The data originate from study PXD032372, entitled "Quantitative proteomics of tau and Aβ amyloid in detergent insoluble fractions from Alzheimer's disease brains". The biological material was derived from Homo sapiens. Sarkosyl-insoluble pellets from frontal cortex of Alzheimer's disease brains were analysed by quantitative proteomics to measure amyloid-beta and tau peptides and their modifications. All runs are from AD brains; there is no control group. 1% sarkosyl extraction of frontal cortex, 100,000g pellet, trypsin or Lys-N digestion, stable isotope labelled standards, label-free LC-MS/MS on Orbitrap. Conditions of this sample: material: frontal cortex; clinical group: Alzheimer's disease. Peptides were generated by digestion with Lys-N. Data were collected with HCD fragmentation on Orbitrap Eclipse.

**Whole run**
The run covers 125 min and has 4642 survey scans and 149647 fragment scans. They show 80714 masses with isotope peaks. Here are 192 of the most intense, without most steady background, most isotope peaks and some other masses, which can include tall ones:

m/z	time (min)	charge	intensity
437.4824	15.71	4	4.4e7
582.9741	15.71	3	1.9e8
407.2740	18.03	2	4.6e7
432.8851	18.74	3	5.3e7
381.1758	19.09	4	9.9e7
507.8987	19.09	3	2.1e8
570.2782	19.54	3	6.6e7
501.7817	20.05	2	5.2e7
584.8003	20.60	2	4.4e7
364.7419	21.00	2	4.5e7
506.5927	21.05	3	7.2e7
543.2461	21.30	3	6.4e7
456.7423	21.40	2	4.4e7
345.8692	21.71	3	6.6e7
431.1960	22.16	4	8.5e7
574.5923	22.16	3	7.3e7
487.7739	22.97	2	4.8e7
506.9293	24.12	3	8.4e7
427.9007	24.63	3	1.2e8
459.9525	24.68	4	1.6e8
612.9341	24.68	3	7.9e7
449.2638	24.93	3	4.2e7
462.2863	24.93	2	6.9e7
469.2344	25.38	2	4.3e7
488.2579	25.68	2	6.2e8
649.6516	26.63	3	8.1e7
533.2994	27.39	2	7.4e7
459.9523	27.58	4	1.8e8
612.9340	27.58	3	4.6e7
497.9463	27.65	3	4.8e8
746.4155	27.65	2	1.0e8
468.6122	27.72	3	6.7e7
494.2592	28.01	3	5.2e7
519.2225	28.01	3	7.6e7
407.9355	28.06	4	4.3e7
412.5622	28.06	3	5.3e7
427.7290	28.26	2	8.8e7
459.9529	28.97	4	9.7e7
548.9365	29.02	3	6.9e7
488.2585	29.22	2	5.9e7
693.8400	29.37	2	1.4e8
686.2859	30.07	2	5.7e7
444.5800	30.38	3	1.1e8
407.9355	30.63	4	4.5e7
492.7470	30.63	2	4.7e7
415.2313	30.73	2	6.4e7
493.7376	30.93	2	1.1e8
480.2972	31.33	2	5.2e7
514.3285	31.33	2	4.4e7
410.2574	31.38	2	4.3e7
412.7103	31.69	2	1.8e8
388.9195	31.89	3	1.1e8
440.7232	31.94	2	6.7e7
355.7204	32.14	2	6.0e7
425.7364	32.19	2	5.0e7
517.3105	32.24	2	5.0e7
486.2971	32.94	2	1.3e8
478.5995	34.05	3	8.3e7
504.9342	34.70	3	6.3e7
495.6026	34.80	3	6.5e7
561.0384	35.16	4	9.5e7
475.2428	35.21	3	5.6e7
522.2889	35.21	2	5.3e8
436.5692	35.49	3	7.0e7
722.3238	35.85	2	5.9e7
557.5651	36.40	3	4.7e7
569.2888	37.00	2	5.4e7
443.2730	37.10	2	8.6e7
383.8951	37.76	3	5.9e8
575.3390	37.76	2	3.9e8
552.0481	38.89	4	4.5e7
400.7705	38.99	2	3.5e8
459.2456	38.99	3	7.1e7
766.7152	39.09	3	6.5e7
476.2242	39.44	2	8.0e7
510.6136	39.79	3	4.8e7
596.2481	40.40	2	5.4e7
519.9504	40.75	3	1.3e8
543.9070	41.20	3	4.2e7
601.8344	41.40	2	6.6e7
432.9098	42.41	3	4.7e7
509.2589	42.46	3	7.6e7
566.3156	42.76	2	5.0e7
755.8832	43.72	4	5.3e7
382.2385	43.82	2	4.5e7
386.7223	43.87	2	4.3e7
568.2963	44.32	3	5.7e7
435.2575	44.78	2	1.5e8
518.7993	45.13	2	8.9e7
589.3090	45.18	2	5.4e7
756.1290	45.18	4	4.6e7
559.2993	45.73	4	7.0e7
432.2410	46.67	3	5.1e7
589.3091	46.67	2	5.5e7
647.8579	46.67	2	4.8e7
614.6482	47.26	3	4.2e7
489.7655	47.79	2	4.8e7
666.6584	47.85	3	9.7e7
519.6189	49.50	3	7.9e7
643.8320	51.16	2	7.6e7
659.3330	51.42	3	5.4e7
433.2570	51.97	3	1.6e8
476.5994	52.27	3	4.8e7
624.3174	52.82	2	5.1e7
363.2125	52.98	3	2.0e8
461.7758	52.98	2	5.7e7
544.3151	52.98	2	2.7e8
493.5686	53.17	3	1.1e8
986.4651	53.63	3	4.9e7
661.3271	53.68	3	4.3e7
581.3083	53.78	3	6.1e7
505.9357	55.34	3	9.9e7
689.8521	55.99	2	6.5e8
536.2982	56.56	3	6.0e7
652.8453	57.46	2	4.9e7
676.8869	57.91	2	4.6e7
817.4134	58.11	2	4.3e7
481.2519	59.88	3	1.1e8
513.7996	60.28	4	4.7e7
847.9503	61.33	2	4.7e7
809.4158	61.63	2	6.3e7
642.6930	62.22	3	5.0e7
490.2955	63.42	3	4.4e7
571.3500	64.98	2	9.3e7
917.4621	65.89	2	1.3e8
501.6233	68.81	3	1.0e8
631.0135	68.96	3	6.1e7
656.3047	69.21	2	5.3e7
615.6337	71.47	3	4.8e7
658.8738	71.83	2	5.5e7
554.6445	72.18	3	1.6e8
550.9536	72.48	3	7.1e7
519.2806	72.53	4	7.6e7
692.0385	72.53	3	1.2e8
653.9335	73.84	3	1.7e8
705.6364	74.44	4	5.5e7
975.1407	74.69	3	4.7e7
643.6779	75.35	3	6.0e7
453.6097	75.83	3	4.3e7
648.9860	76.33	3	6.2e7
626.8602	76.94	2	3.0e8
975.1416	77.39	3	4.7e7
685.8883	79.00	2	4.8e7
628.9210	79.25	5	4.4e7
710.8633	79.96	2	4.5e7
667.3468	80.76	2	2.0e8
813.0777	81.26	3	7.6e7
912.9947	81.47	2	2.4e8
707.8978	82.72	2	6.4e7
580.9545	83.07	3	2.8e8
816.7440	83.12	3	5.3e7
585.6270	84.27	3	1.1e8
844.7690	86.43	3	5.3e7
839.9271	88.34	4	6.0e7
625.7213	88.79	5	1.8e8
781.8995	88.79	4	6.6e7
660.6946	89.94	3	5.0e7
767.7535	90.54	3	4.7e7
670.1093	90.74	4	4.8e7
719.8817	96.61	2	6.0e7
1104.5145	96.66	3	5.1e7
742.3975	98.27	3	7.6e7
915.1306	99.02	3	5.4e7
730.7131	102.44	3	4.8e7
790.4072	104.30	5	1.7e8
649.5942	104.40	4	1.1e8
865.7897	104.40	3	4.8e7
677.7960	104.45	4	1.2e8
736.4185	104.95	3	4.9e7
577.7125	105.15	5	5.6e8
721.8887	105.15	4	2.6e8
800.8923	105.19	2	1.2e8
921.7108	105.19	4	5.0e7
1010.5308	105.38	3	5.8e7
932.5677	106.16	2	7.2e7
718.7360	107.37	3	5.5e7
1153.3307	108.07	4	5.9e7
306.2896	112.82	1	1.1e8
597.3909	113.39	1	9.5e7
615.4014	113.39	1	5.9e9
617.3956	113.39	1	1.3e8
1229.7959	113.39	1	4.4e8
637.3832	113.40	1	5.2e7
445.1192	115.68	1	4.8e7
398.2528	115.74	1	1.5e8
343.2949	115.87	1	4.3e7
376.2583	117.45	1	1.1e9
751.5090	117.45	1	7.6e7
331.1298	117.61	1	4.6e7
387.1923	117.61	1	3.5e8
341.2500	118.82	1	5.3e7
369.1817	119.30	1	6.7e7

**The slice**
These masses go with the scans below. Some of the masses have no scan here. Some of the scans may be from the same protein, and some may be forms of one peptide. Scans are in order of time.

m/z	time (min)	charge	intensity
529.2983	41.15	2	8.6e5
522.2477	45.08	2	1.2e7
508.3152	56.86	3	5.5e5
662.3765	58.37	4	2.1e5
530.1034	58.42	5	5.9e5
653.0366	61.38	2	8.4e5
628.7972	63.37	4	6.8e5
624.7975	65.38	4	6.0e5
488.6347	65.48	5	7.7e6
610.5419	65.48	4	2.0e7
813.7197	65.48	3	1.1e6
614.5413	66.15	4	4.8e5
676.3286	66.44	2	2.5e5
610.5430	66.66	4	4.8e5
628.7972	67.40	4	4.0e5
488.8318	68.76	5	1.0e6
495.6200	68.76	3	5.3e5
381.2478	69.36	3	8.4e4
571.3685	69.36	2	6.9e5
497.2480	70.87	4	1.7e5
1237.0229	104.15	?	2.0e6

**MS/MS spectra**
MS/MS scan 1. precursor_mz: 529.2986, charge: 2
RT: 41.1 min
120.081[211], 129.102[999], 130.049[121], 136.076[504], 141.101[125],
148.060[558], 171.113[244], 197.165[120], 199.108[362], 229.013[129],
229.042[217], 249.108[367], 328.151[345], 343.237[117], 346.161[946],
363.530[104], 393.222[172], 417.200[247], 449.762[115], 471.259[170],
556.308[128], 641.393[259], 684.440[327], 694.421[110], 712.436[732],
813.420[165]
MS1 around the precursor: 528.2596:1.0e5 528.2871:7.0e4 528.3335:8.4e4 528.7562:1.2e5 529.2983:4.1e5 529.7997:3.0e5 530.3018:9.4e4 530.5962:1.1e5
Explained peaks:
ion	m/z
y1-H2O	130.05
y1	148.06
internal IG	171.11
internal PT	199.11
y2	249.11
y3-H2O	328.15
b3	343.24
y3	346.16
y4	417.20
b6	641.39
a7	684.44
b7-H2O	694.42
b7	712.44
Ranked matches:
#1 KITIGQAPTE: 0.99

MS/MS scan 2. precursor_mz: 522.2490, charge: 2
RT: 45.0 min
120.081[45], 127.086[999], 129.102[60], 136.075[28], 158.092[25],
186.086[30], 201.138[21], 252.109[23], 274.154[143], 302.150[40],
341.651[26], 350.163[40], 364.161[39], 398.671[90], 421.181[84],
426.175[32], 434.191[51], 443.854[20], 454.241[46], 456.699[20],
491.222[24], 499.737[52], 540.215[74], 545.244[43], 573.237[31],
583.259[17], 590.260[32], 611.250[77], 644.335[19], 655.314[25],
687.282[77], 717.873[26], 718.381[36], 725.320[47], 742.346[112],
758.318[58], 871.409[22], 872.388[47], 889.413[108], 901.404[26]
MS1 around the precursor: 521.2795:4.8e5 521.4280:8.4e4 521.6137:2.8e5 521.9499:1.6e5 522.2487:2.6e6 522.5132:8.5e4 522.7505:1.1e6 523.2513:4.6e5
Explained peaks:
ion	m/z
imm(F)	120.08
a1	127.09
internal NA-CO	158.09
internal NA	186.09
internal HN	252.11
a2	274.15
b2	302.15
b6++	364.16
b7++	421.18
internal SNSH	426.18
y4	454.24
b8++	456.70
b5	590.26
y6	655.31
y7-NH3	725.32
y7	742.35
y8-H2O	871.41
y8-NH3	872.39
y8	889.41
Ranked matches:
#1 [Carbamidomethyl]-PFSNSHNAL: 0.80

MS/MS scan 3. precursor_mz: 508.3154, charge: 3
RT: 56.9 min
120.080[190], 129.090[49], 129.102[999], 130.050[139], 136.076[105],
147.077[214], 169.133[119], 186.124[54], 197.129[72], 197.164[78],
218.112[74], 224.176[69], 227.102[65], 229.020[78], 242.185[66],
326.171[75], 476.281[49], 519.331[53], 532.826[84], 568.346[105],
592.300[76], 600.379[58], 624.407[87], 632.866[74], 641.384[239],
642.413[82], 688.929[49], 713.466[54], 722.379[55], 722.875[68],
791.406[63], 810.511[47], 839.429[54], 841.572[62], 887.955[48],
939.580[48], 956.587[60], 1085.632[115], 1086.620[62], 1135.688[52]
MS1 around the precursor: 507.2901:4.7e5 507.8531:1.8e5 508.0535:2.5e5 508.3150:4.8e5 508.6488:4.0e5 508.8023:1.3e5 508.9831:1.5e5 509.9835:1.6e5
Explained peaks:
ion	m/z
y1-NH3	130.05
y1	147.08
y2	218.11
b2-H2O	224.18
b2	242.19
internal PVE	326.17
y5	600.38
y11-NH3++	632.87
y11++	641.38
b12++	688.93
y6	713.47
y7	841.57
y8-NH3	939.58
y8	956.59
y9	1085.63
Ranked matches:
#1 KLPVEDKIRIIAQ: 0.99

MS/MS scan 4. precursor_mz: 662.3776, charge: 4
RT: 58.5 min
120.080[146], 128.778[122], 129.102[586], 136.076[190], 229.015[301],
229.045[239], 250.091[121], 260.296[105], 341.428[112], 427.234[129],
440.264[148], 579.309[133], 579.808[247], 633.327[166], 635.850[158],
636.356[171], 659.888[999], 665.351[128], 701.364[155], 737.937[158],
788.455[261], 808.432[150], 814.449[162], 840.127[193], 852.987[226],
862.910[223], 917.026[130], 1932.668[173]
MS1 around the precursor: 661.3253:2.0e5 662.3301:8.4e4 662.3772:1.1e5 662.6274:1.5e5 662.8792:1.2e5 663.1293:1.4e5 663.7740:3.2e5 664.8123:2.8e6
Explained peaks:
ion	m/z
y13+++	440.26
y13++	659.89
b6	701.36
y15++	737.94
y16++	788.46
b7	814.45
y24+++	840.13
y17++	852.99
y18++	917.03
Ranked matches:
#1 KGC[Carbamidomethyl]LELIKETGVPIAGRHAVVVGRS: 0.90

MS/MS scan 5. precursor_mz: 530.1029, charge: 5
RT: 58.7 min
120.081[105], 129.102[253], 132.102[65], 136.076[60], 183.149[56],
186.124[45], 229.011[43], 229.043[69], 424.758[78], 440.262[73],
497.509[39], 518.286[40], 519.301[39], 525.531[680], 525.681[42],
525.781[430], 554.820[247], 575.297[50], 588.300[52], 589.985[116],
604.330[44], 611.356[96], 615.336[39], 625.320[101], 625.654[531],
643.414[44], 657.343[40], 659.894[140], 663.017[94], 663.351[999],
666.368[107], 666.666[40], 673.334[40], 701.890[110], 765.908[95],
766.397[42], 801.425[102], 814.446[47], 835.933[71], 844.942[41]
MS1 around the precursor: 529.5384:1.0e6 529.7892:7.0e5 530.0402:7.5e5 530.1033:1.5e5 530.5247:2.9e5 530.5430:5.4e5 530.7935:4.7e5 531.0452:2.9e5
The same neutral mass as scan 4, in a different charge state and at about the same time. Shared peaks include that scan's b7, y13++ and y13+++.
Explained peaks:
ion	m/z
b2	186.12
y13+++	440.26
y10++	519.30
y11++	554.82
y12++	611.36
b11++	615.34
y13++	659.89
b7	814.45
Ranked matches:
#1 KGC[Carbamidomethyl]LELIKETGVPIAGRHAVVVGRS: 0.90

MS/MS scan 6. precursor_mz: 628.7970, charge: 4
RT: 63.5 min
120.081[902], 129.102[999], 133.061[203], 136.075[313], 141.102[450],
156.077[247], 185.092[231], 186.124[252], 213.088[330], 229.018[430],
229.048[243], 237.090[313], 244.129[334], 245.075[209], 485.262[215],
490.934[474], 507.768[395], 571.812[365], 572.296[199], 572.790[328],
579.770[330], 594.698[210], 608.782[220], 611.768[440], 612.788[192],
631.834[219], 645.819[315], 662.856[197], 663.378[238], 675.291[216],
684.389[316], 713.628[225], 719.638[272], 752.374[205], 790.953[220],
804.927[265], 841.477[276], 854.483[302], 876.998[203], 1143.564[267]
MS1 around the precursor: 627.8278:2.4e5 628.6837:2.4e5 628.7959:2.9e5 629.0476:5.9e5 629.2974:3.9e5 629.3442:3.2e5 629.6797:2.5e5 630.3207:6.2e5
Explained peaks:
ion	m/z
imm(F)	120.08
y2	237.09
b8++	507.77
b9++	572.30
y11-CH4SO++	579.77
y11++	611.77
b10++	645.82
y6-CH4SO	675.29
b9	1143.56
Ranked matches:
#1 KLRFPAED[Carbamidomethyl]EFPDLSAHNNHM[Oxidation]A: 0.15
#2 KLRFPAE[Carbamidomethyl]DEFPDLSAHNNHM[Oxidation]A: 0.10
#3 [Carbamidomethyl]-KLRFPAEDEFPDLSAHNNHM[Oxidation]A: 0.05

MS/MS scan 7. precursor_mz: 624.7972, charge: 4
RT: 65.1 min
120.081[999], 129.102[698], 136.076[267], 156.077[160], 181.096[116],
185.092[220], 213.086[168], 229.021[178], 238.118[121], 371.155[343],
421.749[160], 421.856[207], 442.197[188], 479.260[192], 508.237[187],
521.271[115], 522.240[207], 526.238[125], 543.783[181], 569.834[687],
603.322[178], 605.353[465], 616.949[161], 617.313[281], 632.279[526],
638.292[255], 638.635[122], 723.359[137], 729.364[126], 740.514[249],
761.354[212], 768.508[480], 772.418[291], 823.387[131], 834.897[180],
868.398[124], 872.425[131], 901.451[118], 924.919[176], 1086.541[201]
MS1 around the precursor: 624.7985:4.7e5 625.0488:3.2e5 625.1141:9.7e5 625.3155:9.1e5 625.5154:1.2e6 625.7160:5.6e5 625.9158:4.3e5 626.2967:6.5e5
Explained peaks:
ion	m/z
imm(F)	120.08
b7++	421.75
y11+++	421.86
b8++	479.26
y9++	526.24
b9++	543.78
b10++	617.31
y11++	632.28
b12++	723.36
b9	1086.54
Ranked matches:
#1 KLRFPAEDEFPDLSAH[Carbamidomethyl]NNHMA: 0.15
#2 KLRFPAEDEFPDLSAHNNH[Carbamidomethyl]MA: 0.15

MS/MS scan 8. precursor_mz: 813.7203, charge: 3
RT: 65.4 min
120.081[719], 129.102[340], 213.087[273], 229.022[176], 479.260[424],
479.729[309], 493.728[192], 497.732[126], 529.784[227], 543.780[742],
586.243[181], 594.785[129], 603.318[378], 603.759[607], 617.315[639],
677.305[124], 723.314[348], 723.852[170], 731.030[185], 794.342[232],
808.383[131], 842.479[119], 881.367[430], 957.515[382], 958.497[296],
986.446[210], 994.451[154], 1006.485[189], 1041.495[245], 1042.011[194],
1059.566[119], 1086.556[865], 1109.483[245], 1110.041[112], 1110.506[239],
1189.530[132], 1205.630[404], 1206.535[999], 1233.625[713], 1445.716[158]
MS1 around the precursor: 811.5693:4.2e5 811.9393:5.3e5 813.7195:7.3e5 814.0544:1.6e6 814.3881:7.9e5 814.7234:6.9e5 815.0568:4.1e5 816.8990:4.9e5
Explained peaks:
ion	m/z
imm(F)	120.08
internal PD	213.09
b8++	479.26
y9++	497.73
b9++	543.78
y5	586.24
y11++	603.76
b10++	617.32
y12++	677.31
y7	794.34
b7	842.48
y8	881.37
b8	957.52
y9	994.45
b18++	1041.50
b9	1086.56
y10	1109.48
b19++	1110.04
a10	1205.63
y11	1206.54
b10	1233.63
b12	1445.72
Ranked matches:
#1 KLRFPAEDEFPDLSAHNNHMA: 0.99

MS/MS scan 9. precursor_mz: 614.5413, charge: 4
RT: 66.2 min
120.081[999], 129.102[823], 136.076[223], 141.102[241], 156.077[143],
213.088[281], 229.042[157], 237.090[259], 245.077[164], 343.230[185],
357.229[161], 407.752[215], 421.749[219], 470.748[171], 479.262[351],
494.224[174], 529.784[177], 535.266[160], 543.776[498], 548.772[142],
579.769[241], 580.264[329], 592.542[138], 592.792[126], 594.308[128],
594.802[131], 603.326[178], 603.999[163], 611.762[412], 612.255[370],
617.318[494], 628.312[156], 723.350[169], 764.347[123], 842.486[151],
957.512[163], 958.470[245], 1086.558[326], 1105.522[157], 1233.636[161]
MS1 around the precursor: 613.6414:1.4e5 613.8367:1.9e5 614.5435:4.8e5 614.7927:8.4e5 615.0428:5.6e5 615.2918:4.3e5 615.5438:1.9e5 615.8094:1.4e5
Relative to scan 8, the neutral mass is about 16.00 Da heavier. The peaks in common include that scan's b7, b8, b8++, b9, b9++, b10 and b10++. Moved by the same mass, divided by the ion's charge: scan 8's y11++ to 611.76.
Explained peaks:
ion	m/z
imm(F)	120.08
internal PD	213.09
y2	237.09
internal ED	245.08
b6++	357.23
b7++	421.75
b8-NH3++	470.75
b8++	479.26
b9-NH3++	535.27
b9++	543.78
y11-CH4SO++	579.77
y11++	611.76
b10++	617.32
b12++	723.35
b7	842.49
b8	957.51
b9	1086.56
b10	1233.64
Ranked matches:
#1 KLRFPAEDEFPDLSAHNNHM[Oxidation]A: 0.90

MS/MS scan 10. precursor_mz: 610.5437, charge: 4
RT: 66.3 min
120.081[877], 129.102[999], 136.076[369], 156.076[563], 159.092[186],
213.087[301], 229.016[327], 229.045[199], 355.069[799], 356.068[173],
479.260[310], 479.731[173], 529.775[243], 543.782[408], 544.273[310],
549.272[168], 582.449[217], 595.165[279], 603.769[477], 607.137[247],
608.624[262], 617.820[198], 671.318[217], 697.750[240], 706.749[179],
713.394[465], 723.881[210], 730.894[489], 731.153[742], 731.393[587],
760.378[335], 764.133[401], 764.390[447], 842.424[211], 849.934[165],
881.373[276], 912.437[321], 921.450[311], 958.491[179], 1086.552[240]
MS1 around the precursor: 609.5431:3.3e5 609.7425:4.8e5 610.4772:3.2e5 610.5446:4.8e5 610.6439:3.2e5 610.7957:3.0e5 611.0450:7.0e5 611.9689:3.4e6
The same neutral mass as scan 8, at another charge. The peaks in common include that scan's b8++, b9, b9++, y8 and y11++.
Explained peaks:
ion	m/z
imm(F)	120.08
b8++	479.26
b9++	543.78
b14+++	549.27
y11++	603.77
b15-H2O++	849.93
y8	881.37
b9	1086.55
Ranked matches:
#1 KLRFPAEDEFPDLSAHNNHMA: 0.90

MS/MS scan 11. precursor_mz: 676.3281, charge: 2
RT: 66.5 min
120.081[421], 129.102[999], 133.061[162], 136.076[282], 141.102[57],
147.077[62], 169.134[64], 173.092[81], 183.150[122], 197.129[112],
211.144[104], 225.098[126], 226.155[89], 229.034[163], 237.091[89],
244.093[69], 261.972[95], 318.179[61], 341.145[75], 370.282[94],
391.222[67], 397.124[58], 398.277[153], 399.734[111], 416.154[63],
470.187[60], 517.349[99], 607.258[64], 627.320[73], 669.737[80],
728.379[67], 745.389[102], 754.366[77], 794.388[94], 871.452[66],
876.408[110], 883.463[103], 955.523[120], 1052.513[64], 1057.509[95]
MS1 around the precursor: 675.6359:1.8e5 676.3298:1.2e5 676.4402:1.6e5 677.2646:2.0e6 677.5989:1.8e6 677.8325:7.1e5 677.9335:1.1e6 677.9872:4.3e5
Explained peaks:
ion	m/z
imm(F)	120.08
y2-CH4SO	173.09
y2	237.09
y3	397.12
y5	607.26
b7-NH3	728.38
b7	745.39
b9	955.52
Ranked matches:
#1 KQGFGNLPIC[Carbamidomethyl]M[Oxidation]A: 0.90

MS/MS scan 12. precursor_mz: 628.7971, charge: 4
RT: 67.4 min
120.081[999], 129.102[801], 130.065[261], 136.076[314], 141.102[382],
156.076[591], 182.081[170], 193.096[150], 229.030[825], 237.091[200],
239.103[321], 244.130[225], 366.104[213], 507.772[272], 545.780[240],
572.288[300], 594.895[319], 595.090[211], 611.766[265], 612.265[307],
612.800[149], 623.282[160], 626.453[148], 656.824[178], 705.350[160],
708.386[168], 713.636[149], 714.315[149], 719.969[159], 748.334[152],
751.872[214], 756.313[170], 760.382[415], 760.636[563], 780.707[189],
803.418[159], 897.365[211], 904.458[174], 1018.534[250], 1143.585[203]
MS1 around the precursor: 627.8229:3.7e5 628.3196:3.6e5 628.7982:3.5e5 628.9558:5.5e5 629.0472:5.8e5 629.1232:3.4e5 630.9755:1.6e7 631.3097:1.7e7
Explained peaks:
ion	m/z
imm(F)	120.08
y2	237.09
b8++	507.77
b9++	572.29
y11++	611.77
y11++ M+1	612.27
prec-CH4SO++++	612.80
b12++	751.87
y8	897.37
b9	1143.59
Ranked matches:
#1 KLRFPAED[Carbamidomethyl]EFPDLSAHNNHM[Oxidation]A: 0.20
#2 KLRFPAE[Carbamidomethyl]DEFPDLSAHNNHM[Oxidation]A: 0.15

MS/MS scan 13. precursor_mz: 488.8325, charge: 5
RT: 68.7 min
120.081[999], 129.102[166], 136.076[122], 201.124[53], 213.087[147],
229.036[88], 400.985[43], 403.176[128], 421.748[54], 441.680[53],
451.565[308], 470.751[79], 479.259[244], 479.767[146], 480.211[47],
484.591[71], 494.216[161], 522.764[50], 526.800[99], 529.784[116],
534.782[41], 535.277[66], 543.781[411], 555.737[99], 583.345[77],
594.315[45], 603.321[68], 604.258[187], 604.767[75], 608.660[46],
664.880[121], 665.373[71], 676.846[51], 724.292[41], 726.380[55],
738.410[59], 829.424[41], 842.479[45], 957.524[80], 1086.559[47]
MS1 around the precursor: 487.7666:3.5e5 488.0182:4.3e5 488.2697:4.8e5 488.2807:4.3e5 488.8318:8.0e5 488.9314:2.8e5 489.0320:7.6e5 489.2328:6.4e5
Explained peaks:
ion	m/z
imm(F)	120.08
internal LS	201.12
internal PD	213.09
y11+++	403.18
b7++	421.75
y8++	441.68
b8-NH3++	470.75
b8++	479.26
b9-H2O++	534.78
b9-NH3++	535.28
b9++	543.78
y10++	555.74
y11++	604.26
y6	724.29
b7	842.48
b8	957.52
b9	1086.56
Ranked matches:
#1 KLRFPAEDEFPDLSAHN[Deamidated]NHMA: 0.45
#2 KLRFPAEDEFPDLSAHNN[Deamidated]HMA: 0.40

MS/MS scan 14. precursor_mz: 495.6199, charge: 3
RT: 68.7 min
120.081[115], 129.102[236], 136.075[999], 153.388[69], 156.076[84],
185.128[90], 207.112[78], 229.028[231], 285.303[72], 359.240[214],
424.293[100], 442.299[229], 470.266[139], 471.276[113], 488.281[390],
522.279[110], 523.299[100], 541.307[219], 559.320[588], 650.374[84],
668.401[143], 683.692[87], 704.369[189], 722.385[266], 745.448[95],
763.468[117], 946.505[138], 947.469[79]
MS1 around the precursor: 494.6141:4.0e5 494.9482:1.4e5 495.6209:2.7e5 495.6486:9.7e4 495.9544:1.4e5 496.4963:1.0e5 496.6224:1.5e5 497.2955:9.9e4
Explained peaks:
ion	m/z
imm(Y)	136.08
y3	359.24
b4-H2O	424.29
b4	442.30
y4-H2O	470.27
y4	488.28
y9++	522.28
y5-H2O	541.31
y5	559.32
b6	650.37
y6-H2O	704.37
y6	722.39
b7-H2O	745.45
b7	763.47
y8	946.51
Ranked matches:
#1 KVLTPE[Dehydrated]LYAELRA: 0.75

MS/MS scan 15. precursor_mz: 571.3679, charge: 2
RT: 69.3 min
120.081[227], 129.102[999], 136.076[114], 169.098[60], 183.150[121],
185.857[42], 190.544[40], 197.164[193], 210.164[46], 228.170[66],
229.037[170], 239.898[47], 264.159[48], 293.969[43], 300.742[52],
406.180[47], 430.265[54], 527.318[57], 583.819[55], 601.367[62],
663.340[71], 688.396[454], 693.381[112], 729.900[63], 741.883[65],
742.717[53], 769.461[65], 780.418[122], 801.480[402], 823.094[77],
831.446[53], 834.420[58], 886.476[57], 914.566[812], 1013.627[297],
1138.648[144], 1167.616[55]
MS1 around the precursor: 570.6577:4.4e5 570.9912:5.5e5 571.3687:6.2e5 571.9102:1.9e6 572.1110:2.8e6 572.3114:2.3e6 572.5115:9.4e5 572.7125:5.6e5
Explained peaks:
ion	m/z
b2	228.17
y5	601.37
y6	688.40
y7	801.48
y8	914.57
y9	1013.63
Ranked matches:
#1 KVLLSALERL: 0.99

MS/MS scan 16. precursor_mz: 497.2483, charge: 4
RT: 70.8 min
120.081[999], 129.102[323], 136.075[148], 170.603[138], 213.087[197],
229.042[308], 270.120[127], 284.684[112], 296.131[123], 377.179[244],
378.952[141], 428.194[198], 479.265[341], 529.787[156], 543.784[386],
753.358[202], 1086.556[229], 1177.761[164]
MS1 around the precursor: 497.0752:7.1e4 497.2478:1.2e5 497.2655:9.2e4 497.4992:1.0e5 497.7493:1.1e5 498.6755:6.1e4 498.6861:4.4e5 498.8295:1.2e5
Against scan 8, this peptide measures about 453.17 Da lighter. Shared peaks include scan 8's b8++, b9 and b9++. Moved by the same mass, divided by the ion's charge: scan 8's y8 to 428.19 (y4 here), y11 to 753.36 (y7 here), y11++ to 377.18 (y7++ here).
Explained peaks:
ion	m/z
imm(F)	120.08
internal PD	213.09
y2	270.12
y7++	377.18
y4	428.19
b8++	479.27
b9++	543.78
y7	753.36
b9	1086.56
Ranked matches:
#1 KLRFPAEDEFPDLSAHN: 0.90

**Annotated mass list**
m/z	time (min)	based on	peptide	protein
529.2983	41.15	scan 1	KITIGQAPTE	MTHFD1
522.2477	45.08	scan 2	[Carbamidomethyl]-PFSNSHNAL (uncertain)	CKB, if the peptide is right
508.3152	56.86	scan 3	KLPVEDKIRIIAQ	MTHFD1
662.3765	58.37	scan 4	KGC[Carbamidomethyl]LELIKETGVPIAGRHAVVVGRS	MTHFD1
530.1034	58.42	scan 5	KGC[Carbamidomethyl]LELIKETGVPIAGRHAVVVGRS	MTHFD1
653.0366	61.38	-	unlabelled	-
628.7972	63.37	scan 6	KLRFPAED[Carbamidomethyl]EFPDLSAHNNHM[Oxidation]A (only a guess)	CKB, if the peptide is right
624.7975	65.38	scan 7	KLRFPAEDEFPDLSAH[Carbamidomethyl]NNHMA (only a guess)	CKB, if the peptide is right
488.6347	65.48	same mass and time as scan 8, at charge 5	KLRFPAEDEFPDLSAHNNHMA	CKB
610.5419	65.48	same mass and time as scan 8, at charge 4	KLRFPAEDEFPDLSAHNNHMA	CKB
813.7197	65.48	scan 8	KLRFPAEDEFPDLSAHNNHMA	CKB
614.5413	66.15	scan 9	KLRFPAEDEFPDLSAHNNHM[Oxidation]A	CKB
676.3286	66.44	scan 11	KQGFGNLPIC[Carbamidomethyl]M[Oxidation]A	MTHFD1
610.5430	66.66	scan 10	KLRFPAEDEFPDLSAHNNHMA	CKB
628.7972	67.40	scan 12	KLRFPAED[Carbamidomethyl]EFPDLSAHNNHM[Oxidation]A (only a guess)	CKB, if the peptide is right
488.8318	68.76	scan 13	KLRFPAEDEFPDLSAHN[Deamidated]NHMA (site uncertain)	CKB
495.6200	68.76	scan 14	KVLTPE[Dehydrated]LYAELRA (uncertain)	CKB, if the peptide is right
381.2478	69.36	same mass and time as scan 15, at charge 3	KVLLSALERL	MTHFD1
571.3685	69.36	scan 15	KVLLSALERL	MTHFD1
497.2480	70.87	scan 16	KLRFPAEDEFPDLSAHN	CKB
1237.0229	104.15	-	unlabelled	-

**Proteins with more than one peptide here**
- Scans 1, 3, 4, 5, 11 and 15: 5 peptides of C-1-tetrahydrofolate synthase, cytoplasmic (MTHFD1, P11586). These scans cover residues 150-174, 354-363, 543-552, 819-831 and 854-865 of its 935 residues.
- Scans 8, 9, 10, 13 and 16: 2 peptides of Creatine kinase B-type (CKB, P12277). These scans cover residues 11-31 of its 381 residues. Scans 2, 6, 7, 12 and 14 may belong here too.